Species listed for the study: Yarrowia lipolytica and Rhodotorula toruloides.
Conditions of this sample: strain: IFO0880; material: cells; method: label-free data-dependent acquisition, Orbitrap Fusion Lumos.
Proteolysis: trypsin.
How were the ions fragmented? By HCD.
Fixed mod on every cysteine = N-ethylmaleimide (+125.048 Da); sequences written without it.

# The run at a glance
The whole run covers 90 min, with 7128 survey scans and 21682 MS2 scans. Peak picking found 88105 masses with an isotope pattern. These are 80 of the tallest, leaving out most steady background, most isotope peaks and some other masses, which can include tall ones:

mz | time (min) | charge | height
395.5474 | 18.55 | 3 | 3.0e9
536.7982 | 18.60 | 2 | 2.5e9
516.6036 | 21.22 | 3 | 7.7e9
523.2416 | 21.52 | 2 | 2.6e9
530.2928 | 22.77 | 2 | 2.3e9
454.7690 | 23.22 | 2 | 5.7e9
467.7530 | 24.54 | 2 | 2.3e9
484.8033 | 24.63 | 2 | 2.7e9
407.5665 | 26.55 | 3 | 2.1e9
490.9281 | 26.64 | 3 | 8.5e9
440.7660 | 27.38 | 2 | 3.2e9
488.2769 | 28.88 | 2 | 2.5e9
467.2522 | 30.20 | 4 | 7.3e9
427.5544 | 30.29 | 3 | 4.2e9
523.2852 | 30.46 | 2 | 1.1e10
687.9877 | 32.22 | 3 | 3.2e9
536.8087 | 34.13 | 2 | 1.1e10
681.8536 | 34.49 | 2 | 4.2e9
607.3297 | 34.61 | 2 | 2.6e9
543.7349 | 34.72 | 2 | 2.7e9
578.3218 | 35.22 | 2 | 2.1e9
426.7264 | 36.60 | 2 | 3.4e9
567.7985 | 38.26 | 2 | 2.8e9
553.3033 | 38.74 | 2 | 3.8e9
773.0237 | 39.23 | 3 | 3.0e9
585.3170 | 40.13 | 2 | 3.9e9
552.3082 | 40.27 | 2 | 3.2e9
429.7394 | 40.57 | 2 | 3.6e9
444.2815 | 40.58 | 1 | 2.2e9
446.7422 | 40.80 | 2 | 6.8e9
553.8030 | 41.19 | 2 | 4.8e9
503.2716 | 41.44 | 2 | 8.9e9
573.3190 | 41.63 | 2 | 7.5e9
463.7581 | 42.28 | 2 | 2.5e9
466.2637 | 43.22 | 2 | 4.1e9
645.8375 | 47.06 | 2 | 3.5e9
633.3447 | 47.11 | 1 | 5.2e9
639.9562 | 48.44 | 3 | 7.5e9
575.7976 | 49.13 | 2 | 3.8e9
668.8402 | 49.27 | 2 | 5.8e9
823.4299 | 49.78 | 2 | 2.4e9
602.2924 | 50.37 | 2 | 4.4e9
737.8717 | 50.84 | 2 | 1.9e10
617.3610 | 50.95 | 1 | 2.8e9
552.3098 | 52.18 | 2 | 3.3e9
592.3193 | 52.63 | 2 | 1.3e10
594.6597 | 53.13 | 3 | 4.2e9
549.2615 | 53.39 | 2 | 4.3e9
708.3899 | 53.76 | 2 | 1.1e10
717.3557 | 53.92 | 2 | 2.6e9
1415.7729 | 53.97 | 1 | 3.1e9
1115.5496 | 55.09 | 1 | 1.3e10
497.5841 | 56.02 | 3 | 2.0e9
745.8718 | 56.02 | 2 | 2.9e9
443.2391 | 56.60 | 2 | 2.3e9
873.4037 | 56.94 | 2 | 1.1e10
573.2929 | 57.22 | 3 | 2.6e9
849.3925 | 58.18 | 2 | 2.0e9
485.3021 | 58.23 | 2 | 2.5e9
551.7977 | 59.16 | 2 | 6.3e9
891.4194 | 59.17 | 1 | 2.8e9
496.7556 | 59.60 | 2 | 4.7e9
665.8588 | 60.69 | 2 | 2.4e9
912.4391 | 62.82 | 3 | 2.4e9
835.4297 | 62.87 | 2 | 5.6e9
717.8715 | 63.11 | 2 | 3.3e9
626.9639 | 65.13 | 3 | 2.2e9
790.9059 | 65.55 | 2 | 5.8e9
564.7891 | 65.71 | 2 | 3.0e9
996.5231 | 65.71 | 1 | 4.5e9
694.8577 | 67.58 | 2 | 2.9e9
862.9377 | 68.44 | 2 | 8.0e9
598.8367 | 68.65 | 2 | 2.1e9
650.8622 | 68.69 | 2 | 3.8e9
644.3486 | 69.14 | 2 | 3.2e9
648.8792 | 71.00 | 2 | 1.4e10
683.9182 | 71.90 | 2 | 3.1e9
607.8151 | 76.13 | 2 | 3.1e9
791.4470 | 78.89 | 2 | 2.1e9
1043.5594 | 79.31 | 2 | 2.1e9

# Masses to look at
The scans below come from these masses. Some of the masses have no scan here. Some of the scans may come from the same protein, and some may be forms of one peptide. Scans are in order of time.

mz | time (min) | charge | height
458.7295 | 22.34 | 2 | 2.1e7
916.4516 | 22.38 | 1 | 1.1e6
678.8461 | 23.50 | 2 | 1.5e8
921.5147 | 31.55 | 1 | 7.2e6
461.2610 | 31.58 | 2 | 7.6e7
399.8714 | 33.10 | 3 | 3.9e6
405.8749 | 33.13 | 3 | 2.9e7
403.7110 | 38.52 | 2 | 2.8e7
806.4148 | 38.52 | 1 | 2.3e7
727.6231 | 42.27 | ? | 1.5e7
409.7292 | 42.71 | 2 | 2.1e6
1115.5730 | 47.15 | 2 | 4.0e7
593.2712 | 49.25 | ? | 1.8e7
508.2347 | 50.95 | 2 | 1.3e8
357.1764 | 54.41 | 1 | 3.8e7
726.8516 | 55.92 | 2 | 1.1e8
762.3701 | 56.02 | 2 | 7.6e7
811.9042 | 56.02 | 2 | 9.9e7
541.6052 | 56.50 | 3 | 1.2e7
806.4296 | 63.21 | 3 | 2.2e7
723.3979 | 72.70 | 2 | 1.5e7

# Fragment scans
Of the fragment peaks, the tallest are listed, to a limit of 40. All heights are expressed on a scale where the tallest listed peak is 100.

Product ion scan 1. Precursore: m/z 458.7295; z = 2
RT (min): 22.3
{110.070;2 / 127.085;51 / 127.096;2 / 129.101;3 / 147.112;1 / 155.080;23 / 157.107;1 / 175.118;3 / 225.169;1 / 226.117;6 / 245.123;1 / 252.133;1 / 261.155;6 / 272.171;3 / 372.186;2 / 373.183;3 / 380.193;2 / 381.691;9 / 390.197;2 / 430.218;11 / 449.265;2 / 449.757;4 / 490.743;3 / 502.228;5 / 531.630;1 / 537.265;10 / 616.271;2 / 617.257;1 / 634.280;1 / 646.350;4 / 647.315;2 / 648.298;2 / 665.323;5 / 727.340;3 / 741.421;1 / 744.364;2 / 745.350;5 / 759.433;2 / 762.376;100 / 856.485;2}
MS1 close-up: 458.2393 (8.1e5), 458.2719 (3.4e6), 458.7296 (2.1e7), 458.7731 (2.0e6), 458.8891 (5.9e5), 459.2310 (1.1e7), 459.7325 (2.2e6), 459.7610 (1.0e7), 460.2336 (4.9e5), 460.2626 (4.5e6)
Interpretation: GPPQFENK 0.99
Fragment matches: 127.085 a_2 | 129.101 y_1-H2O | 147.112 y_1 | 155.080 b_2 | 226.117 internal PQ | 252.133 b_3 | 261.155 y_2 | 372.186 y_3-H2O | 373.183 internal PQF | 380.193 b_4 | 381.691 y_6++ | 390.197 y_3 | 430.218 y_7++ | 502.228 internal PQFE | 537.265 y_4 | 616.271 internal PQFEN | 647.315 y_5-H2O | 648.298 y_5-NH3 | 665.323 y_5 | 744.364 y_6-H2O | 745.350 y_6-NH3 | 762.376 y_6

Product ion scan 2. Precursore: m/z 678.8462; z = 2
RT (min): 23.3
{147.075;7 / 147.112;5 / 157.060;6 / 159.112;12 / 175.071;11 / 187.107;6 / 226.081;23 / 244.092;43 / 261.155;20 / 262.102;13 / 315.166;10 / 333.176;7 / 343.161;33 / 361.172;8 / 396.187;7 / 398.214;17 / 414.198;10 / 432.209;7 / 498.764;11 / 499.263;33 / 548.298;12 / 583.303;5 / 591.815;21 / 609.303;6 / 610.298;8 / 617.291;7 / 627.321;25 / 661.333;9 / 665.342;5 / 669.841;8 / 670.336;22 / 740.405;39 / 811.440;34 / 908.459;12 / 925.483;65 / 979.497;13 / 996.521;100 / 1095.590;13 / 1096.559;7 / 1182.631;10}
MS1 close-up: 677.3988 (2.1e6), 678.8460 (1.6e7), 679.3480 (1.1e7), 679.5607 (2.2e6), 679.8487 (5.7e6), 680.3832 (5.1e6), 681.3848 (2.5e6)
Interpretation: SSSLSHDKPDRK 0.40
Fragment matches: 147.075 a_2 | 147.112 y_1 | 157.060 b_2-H2O | 175.071 b_2 | 244.092 b_3-H2O | 262.102 b_3 | 548.298 y_9++ | 583.303 y_10-NH3++ | 591.815 y_10++ | 669.841 parent-H2O++ | 670.336 parent-NH3++ | 740.405 y_6-H2O | 1095.590 y_9 | 1182.631 y_10

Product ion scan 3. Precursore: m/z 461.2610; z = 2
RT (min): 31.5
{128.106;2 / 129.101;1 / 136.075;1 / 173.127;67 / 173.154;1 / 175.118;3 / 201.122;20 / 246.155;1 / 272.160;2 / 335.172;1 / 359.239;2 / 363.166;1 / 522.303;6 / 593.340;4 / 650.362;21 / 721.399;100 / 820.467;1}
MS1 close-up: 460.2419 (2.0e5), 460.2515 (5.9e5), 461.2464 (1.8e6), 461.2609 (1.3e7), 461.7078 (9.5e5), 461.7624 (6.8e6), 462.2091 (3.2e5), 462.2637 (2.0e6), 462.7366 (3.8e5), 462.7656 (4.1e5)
Interpretation: TVAGAYIAR 0.99
Fragment matches: 136.075 Imm-Y | 173.127 a_2 | 175.118 y_1 | 201.122 b_2 | 246.155 y_2 | 272.160 b_3 | 359.239 y_3 | 363.166 internal AGAY | 522.303 y_4 | 593.340 y_5 | 650.362 y_6 | 721.399 y_7 | 820.467 y_8

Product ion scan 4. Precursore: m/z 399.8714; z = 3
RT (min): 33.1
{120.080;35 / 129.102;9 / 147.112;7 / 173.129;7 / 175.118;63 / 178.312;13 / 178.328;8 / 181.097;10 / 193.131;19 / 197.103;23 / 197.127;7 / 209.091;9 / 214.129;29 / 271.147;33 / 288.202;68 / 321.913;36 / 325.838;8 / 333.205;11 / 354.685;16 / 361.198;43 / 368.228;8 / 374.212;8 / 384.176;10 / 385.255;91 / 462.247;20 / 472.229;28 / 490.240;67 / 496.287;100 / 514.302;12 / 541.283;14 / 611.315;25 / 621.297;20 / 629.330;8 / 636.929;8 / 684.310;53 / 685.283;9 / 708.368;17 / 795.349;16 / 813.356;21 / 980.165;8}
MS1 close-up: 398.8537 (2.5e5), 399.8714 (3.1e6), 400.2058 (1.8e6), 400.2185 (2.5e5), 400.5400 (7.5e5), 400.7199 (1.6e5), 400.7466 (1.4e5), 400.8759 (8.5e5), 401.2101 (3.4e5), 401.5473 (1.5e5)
Interpretation: GRFEPD[Dehydrated]EPIR 0.85
Fragment matches: 120.080 Imm-F | 175.118 y_1 | 193.131 y_3++ | 197.103 b_2-NH3 | 214.129 b_2 | 288.202 y_2 | 333.205 a_3 | 354.685 y_6++ | 361.198 b_3 | 368.228 y_3-NH3 | 385.255 y_3 | 462.247 a_4 | 472.229 b_4-H2O | 490.240 b_4 | 496.287 y_4-H2O | 514.302 y_4 | 611.315 y_5 | 684.310 b_6 | 708.368 y_6 | 795.349 b_7-H2O | 813.356 b_7

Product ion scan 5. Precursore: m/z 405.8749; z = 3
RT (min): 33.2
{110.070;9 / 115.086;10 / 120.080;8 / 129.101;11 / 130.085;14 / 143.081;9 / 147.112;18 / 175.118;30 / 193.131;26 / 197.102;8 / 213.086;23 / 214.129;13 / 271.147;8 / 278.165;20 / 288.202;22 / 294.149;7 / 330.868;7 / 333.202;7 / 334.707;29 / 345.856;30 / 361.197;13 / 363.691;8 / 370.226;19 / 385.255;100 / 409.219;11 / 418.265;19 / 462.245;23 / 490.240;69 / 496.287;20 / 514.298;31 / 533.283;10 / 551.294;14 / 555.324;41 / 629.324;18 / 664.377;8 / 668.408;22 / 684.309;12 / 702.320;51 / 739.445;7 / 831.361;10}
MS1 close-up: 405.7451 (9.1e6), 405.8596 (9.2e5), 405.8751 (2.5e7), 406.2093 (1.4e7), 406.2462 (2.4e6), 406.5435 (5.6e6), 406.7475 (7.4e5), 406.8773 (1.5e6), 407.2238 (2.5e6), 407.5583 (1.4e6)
Against scan 4, the neutral mass is about 18.01 Da heavier. Shared peaks include that scan's b_2, b_3, b_4, y_1, y_2, y_3, y_3++ and y_4. Shifted by that mass, divided by the ion's charge: that scan's b_6 to 702.320, b_7 to 831.361, y_5 to 629.324, y_6++ to 363.691.
Interpretation: GRFEPDEPIR 0.99
Fragment matches: 120.080 Imm-F | 175.118 y_1 | 193.131 y_3++ | 197.102 b_2-NH3 | 213.086 internal PD | 214.129 b_2 | 288.202 y_2 | 294.149 b_5++ | 333.202 a_3 | 361.197 b_3 | 363.691 y_6++ | 385.255 y_3 | 462.245 a_4 | 490.240 b_4 | 496.287 y_4-H2O | 514.298 y_4 | 629.324 y_5 | 684.309 b_6-H2O | 702.320 b_6 | 831.361 b_7

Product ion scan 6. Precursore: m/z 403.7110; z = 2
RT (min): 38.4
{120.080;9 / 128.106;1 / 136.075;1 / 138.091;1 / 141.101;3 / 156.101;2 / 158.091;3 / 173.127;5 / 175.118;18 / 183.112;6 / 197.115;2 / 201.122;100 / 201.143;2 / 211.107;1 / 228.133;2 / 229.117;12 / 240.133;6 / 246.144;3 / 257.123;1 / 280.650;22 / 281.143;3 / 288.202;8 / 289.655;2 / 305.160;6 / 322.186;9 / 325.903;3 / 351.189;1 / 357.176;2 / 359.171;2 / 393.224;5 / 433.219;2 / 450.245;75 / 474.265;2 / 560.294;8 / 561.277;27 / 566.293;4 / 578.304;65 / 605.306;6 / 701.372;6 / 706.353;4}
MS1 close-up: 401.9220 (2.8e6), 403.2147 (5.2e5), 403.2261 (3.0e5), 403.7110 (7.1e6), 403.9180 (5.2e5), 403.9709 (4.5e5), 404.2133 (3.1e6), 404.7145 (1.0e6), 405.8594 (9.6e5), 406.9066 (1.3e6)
Interpretation: DLQGAFR 0.99
Fragment matches: 120.080 Imm-F | 158.091 y_1-NH3 | 175.118 y_1 | 201.122 a_2 | 211.107 b_2-H2O | 229.117 b_2 | 257.123 internal QGA | 281.143 y_5-NH3++ | 289.655 y_5++ | 305.160 y_2-NH3 | 322.186 y_2 | 357.176 b_3 | 393.224 y_3 | 433.219 y_4-NH3 | 450.245 y_4 | 561.277 y_5-NH3 | 578.304 y_5

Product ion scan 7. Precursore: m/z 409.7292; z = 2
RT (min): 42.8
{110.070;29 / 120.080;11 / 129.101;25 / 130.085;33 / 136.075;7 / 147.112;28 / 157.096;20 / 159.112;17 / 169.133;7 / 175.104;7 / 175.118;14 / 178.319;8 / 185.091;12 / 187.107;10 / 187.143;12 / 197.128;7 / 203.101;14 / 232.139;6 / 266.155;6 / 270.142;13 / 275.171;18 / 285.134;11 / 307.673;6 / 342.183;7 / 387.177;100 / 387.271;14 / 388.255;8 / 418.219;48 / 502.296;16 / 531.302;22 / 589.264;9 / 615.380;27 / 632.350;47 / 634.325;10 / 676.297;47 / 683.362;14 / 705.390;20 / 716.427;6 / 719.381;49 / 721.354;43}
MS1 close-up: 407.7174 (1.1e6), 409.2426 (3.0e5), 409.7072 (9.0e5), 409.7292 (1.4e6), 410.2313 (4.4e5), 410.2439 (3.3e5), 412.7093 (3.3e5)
Interpretation: VSTLWGR 0.99
Fragment matches: 159.112 a_2 | 175.118 y_1 | 187.107 b_2 | 232.139 y_2 | 266.155 y_4++ | 270.142 b_3-H2O | 307.673 y_5-H2O++ | 418.219 y_3 | 531.302 y_4 | 632.350 y_5 | 719.381 y_6

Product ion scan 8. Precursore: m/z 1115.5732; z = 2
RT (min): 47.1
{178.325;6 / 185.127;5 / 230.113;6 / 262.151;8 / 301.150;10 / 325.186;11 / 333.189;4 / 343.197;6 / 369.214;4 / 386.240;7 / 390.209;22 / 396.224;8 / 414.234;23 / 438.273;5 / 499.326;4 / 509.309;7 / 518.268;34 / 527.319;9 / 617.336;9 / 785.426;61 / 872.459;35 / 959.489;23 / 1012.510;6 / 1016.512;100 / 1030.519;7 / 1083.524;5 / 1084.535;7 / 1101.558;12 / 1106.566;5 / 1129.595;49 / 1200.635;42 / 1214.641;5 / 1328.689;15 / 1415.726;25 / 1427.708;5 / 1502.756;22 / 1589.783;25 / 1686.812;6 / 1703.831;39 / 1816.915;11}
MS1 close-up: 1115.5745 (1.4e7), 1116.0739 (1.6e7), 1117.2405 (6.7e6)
Interpretation: LASAAINSSSQALGSSPAVQGASR 0.99
Fragment matches: 185.127 b_2 | 230.113 internal ASA | 262.151 y_2 | 301.150 internal ASAA | 325.186 b_4-H2O | 333.189 y_3 | 343.197 b_4 | 386.240 a_5 | 390.209 y_4 | 396.224 b_5-H2O | 414.234 b_5 | 499.326 a_6 | 509.309 b_6-H2O | 518.268 y_5 | 527.319 b_6 | 617.336 y_6 | 785.426 y_8 | 872.459 y_9 | 959.489 y_10 | 1012.510 b_11-H2O | 1016.512 y_11 | 1030.519 b_11 | 1084.535 b_12-NH3 | 1101.558 b_12 | 1106.566 parent-H2O++ | 1129.595 y_12 | 1200.635 y_13 | 1214.641 b_13 | 1328.689 y_14 | 1415.726 y_15 | 1427.708 b_16-H2O | 1502.756 y_16 | 1589.783 y_17 | 1686.812 y_18-NH3 | 1703.831 y_18 | 1816.915 y_19

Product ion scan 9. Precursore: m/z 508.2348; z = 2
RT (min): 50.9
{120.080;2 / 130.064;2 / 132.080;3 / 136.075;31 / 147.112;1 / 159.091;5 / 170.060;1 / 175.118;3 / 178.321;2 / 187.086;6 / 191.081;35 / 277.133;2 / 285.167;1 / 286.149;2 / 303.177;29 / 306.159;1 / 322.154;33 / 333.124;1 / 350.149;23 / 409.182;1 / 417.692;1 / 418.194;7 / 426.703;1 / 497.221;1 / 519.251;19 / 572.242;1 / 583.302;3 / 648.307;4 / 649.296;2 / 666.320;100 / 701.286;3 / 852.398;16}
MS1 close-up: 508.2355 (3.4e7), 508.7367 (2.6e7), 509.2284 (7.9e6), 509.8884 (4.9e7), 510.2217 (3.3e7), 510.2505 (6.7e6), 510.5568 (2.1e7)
Interpretation: YWFTDQR 0.98
Fragment matches: 120.080 Imm-F | 136.075 Imm-Y | 159.091 Imm-W | 175.118 y_1 | 285.167 y_2-H2O | 286.149 y_2-NH3 | 303.177 y_2 | 322.154 a_2 | 350.149 b_2 | 418.194 y_6-NH3++ | 426.703 y_6++ | 497.221 b_3 | 519.251 y_4 | 648.307 y_5-H2O | 649.296 y_5-NH3 | 666.320 y_5 | 852.398 y_6

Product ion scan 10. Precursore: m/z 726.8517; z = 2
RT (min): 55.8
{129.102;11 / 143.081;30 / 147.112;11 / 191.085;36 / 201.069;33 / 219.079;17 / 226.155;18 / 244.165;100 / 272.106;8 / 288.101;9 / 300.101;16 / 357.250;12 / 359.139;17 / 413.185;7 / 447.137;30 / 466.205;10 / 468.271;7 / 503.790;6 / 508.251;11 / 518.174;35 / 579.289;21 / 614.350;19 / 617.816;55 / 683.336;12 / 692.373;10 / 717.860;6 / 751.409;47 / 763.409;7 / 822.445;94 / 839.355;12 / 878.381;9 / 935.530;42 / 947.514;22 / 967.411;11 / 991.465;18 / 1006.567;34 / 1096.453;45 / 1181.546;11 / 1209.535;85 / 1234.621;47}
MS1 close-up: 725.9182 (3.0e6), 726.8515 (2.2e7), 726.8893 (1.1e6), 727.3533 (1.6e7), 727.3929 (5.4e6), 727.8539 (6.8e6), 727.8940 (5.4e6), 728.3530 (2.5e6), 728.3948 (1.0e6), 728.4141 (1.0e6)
Interpretation: SMCAIAHQELPK 0.99
Fragment matches: 129.102 y_1-H2O | 147.112 y_1 | 191.085 a_2 | 201.069 b_2-H2O | 219.079 b_2 | 226.155 y_2-H2O | 244.165 y_2 | 272.106 internal CA-CO | 300.101 internal CA | 357.250 y_3 | 413.185 internal CAI | 447.137 b_3 | 466.205 internal AHQE | 468.271 y_8++ | 503.790 y_9++ | 508.251 internal HQEL | 518.174 b_4 | 614.350 y_5 | 617.816 y_10++ | 683.336 y_11++ | 751.409 y_6 | 822.445 y_7 | 839.355 b_7 | 935.530 y_8 | 967.411 b_8 | 1006.567 y_9 | 1096.453 b_9 | 1181.546 a_10 | 1209.535 b_10 | 1234.621 y_10

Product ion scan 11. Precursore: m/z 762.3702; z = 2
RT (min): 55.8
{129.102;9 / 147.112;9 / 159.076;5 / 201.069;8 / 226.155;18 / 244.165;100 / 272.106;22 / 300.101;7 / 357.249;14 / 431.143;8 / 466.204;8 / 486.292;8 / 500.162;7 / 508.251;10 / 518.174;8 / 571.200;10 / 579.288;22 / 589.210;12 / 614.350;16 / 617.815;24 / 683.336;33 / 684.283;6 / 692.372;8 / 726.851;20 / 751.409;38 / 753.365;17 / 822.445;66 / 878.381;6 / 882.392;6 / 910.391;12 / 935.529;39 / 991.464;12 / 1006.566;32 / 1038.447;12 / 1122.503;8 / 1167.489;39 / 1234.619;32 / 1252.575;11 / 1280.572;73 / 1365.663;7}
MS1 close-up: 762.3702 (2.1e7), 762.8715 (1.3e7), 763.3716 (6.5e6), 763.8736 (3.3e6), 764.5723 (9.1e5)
Against scan 10, the neutral mass is about 71.04 Da heavier. Shared peaks include that scan's y_5, y_6, y_7, y_8, y_9, y_10, y_10++ and y_11++. Moved by the same mass: that scan's b_3 to 518.174 (b_4 here), b_4 to 589.210 (b_5 here), b_7 to 910.391 (b_8 here), b_8 to 1038.447 (b_9 here), b_9 to 1167.489 (b_10 here).
Interpretation: ASMCAIAHQELPK 0.99
Fragment matches: 129.102 y_1-H2O | 147.112 y_1 | 159.076 b_2 | 226.155 y_2-H2O | 244.165 y_2 | 272.106 b_3-H2O | 300.101 internal CA | 357.249 y_3 | 431.143 internal MCA | 466.204 internal AHQE | 486.292 y_4 | 500.162 b_4-H2O | 508.251 internal HQEL | 518.174 b_4 | 571.200 b_5-H2O | 589.210 b_5 | 614.350 y_5 | 617.815 y_10++ | 683.336 y_11++ | 684.283 b_6-H2O | 726.851 y_12++ | 751.409 y_6 | 753.365 parent-H2O++ | 822.445 y_7 | 882.392 a_8 | 910.391 b_8 | 935.529 y_8 | 1006.566 y_9 | 1038.447 b_9 | 1167.489 b_10 | 1234.619 y_10 | 1252.575 a_11 | 1280.572 b_11 | 1365.663 y_11

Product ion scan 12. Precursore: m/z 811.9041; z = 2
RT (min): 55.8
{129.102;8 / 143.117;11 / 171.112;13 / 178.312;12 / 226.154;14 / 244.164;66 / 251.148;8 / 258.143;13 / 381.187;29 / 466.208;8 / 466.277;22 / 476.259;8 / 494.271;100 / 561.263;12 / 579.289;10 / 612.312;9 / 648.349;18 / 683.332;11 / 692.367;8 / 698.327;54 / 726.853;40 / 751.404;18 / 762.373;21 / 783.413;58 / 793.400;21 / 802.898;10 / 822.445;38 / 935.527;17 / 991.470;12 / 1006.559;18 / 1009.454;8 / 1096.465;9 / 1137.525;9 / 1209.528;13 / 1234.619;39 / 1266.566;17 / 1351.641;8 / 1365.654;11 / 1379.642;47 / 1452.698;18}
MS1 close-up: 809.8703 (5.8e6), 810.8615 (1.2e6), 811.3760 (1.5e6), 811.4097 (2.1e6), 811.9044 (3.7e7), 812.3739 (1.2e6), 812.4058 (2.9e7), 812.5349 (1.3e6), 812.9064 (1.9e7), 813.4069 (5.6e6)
Compared with scan 11, the neutral mass is about 99.07 Da heavier. The two peak together, so the shorter may have broken off the longer in the ion source. Shared peaks include that scan's y_6, y_7, y_8, y_9, y_10, y_11, y_11++ and y_12++. Moved by the same mass: scan 11's b_2 to 258.143 (b_3 here), b_8 to 1009.454 (b_9 here), b_9 to 1137.525 (b_10 here), b_10 to 1266.566 (b_11 here), b_11 to 1379.642 (b_12 here).
Interpretation: VASMCAIAHQELPK 0.99
Fragment matches: 129.102 y_1-H2O | 143.117 a_2 | 171.112 b_2 | 226.154 y_2-H2O | 244.164 y_2 | 258.143 b_3 | 683.332 y_11++ | 726.853 y_12++ | 751.404 y_6 | 762.373 y_13++ | 802.898 parent-H2O++ | 822.445 y_7 | 935.527 y_8 | 1006.559 y_9 | 1009.454 b_9 | 1137.525 b_10 | 1234.619 y_10 | 1266.566 b_11 | 1351.641 a_12 | 1365.654 y_11 | 1379.642 b_12 | 1452.698 y_12

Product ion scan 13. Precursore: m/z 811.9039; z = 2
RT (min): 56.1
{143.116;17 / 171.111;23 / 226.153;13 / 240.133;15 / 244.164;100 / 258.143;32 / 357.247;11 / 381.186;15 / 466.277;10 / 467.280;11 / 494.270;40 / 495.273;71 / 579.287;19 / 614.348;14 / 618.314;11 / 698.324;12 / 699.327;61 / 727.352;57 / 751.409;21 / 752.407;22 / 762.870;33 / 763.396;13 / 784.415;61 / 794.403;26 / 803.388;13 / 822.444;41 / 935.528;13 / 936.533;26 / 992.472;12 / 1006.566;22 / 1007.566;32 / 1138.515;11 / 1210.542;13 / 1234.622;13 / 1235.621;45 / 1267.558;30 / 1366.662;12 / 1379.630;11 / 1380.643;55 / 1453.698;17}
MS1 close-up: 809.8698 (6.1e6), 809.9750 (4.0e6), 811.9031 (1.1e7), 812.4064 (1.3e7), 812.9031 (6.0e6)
The same precursor as scan 12 and at about the same time. Recurring here: scan 12's b_3, b_12, y_2, y_6, y_7, y_8, y_9 and y_10.
Interpretation: VASMCAIAHQELPK 0.99
Fragment matches: 143.116 a_2 | 171.111 b_2 | 226.153 y_2-H2O | 240.133 b_3-H2O | 244.164 y_2 | 258.143 b_3 | 357.247 y_3 | 495.273 y_9-NH3++ | 614.348 y_5 | 751.409 y_6 | 803.388 parent-NH3++ | 822.444 y_7 | 935.528 y_8 | 1006.566 y_9 | 1234.622 y_10 | 1379.630 b_12

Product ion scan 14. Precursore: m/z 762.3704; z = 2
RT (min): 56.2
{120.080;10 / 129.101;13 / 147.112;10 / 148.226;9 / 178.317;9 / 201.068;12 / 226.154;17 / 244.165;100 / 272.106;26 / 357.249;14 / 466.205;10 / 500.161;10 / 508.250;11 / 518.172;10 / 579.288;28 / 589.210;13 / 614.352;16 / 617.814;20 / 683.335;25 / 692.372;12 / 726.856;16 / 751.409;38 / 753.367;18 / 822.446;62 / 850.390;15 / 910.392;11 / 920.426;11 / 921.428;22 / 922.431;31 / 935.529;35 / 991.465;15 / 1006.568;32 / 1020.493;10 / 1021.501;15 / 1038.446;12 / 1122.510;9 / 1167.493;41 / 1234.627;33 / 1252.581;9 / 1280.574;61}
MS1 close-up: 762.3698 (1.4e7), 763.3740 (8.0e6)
The same precursor as scan 11 and at about the same time. The peaks in common include that scan's y_6, y_7, y_8, y_9, y_10, y_10++, y_11++ and y_12++.
Interpretation: ASMCAIAHQELPK 0.99
Fragment matches: 129.101 y_1-H2O | 147.112 y_1 | 226.154 y_2-H2O | 244.165 y_2 | 272.106 b_3-H2O | 357.249 y_3 | 466.205 internal AHQE | 500.161 b_4-H2O | 508.250 internal HQEL | 518.172 b_4 | 589.210 b_5 | 614.352 y_5 | 617.814 y_10++ | 683.335 y_11++ | 726.856 y_12++ | 751.409 y_6 | 753.367 parent-H2O++ | 822.446 y_7 | 910.392 b_8 | 935.529 y_8 | 1006.568 y_9 | 1038.446 b_9 | 1167.493 b_10 | 1234.627 y_10 | 1252.581 a_11 | 1280.574 b_11

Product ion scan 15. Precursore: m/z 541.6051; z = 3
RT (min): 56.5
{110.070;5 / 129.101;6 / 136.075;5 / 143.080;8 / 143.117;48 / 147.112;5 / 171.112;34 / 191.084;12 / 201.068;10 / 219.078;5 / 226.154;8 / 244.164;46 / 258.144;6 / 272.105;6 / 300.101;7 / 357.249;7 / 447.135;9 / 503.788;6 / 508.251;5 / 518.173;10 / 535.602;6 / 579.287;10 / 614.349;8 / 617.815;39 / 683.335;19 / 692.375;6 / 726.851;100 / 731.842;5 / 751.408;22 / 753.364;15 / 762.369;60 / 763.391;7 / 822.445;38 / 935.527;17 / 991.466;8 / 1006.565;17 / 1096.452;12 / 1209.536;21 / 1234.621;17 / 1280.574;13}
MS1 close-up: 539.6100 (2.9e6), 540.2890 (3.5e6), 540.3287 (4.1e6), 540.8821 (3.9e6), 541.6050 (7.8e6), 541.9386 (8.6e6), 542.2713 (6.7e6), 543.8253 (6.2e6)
The same neutral mass as scan 12, at another charge. Recurring here: that scan's y_6, y_7, y_8, y_9, y_10, y_11++, y_12++ and y_13++.
Interpretation: VASMCAIAHQELPK 0.99
Fragment matches: 110.070 Imm-H | 129.101 y_1-H2O | 143.117 a_2 | 147.112 y_1 | 171.112 b_2 | 191.084 internal SM-CO | 201.068 internal SM-H2O | 219.078 internal SM | 226.154 y_2-H2O | 244.164 y_2 | 258.144 b_3 | 272.105 internal CA-CO | 300.101 internal CA | 357.249 y_3 | 447.135 internal SMC | 503.788 y_9++ | 508.251 internal HQEL | 518.173 internal ASMC | 535.602 parent-H2O+++ | 614.349 y_5 | 617.815 y_10++ | 683.335 y_11++ | 726.851 y_12++ | 751.408 y_6 | 753.364 y_13-H2O++ | 762.369 y_13++ | 822.445 y_7 | 935.527 y_8 | 1006.565 y_9 | 1234.621 y_10

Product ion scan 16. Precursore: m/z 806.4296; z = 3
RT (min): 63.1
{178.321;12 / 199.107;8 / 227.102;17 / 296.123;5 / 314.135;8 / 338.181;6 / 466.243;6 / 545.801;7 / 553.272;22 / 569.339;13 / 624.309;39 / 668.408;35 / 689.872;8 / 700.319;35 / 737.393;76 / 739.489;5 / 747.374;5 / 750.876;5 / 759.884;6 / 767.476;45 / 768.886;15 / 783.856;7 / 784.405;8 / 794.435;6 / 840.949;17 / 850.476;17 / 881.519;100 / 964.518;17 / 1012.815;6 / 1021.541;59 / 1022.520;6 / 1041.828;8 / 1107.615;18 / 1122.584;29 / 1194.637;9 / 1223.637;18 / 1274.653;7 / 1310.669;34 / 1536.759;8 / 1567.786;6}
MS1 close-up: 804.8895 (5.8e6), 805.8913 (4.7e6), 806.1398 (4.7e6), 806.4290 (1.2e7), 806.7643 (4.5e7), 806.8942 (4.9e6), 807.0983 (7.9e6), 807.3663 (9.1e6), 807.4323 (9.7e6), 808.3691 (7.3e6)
Interpretation: VREALVVNPESTTGNILASQYR 0.99
Fragment matches: 199.107 internal PE-CO | 227.102 internal PE | 296.123 internal PES-H2O | 314.135 internal PES | 338.181 y_2 | 466.243 y_3 | 545.801 b_10-NH3++ | 553.272 y_4 | 569.339 b_5 | 624.309 y_5 | 668.408 b_6 | 689.872 b_13-H2O++ | 737.393 y_6 | 759.884 y_14-H2O++ | 767.476 b_7 | 768.886 y_14++ | 784.405 b_15++ | 840.949 b_16++ | 850.476 y_7 | 881.519 b_8 | 964.518 y_8 | 1021.541 y_9 | 1107.615 b_10 | 1122.584 y_10 | 1194.637 b_11 | 1223.637 y_11 | 1310.669 y_12 | 1536.759 y_14

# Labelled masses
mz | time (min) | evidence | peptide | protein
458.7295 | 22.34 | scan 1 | GPPQFENK | Peroxidase (A0A0K3CBX9)
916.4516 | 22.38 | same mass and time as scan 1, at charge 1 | GPPQFENK | Peroxidase (A0A0K3CBX9)
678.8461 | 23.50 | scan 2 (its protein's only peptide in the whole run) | SSSLSHDKPDRK (only a guess) | Uncharacterized protein (A0A1D8N5C1), if the peptide is right (rests on one peptide)
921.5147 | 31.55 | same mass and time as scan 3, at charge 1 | TVAGAYIAR | a variant or close relative of Molybdopterin biosynthesis protein MoeA (A0A511KFG9)
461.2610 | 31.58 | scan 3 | TVAGAYIAR | a variant or close relative of Molybdopterin biosynthesis protein MoeA (A0A511KFG9)
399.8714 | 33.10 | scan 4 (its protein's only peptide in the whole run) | GRFEPD[Dehydrated]EPIR | RHTO0S15e04170g1_1 (A0A061BDC1) (rests on one peptide)
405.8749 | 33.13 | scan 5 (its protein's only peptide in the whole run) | GRFEPDEPIR | RHTO0S15e04170g1_1 (A0A061BDC1) (rests on one peptide)
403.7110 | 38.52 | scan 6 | DLQGAFR | Transcription initiation factor IIB (A0A0K3CAM4)
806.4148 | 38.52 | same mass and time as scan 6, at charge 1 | DLQGAFR | Transcription initiation factor IIB (A0A0K3CAM4)
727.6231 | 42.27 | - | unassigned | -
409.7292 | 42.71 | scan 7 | VSTLWGR | Transcription initiation factor IIB (A0A0K3CAM4)
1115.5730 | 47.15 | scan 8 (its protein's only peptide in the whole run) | LASAAINSSSQALGSSPAVQGASR | Nucleoporin protein Ndc1-Nup (A0A2T0A6T4) (rests on one peptide)
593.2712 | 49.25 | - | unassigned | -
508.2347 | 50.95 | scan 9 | YWFTDQR | Molybdopterin biosynthesis protein MoeA (A0A511KFG9)
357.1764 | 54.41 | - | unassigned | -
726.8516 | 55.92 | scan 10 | SMCAIAHQELPK | Complex III subunit 7 (A0A2T0A7X4)
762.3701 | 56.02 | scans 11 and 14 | ASMCAIAHQELPK | Complex III subunit 7 (A0A2T0A7X4)
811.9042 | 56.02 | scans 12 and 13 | VASMCAIAHQELPK | Complex III subunit 7 (A0A2T0A7X4)
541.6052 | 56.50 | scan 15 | VASMCAIAHQELPK | Complex III subunit 7 (A0A2T0A7X4)
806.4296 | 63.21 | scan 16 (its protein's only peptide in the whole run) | VREALVVNPESTTGNILASQYR | Uncharacterized protein (A0A0K3CCI6) (rests on one peptide)
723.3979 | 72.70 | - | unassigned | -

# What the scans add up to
- Scans 3 and 9: 2 peptides of Molybdopterin biosynthesis protein MoeA (Rt10032_c06g2693, A0A511KFG9) or of its close relatives.
- Scans 6 and 7: 2 peptides of Transcription initiation factor IIB (FGENESH: predicted gene_3.240, A0A0K3CAM4). These scans cover residues 186-192 and 338-344 of its 417 residues.
- Scans 10, 11, 12, 13, 14 and 15: 3 peptides of Complex III subunit 7 (AAT19DRAFT_15681, A0A2T0A7X4). These scans cover residues 74-87 of its 123 residues.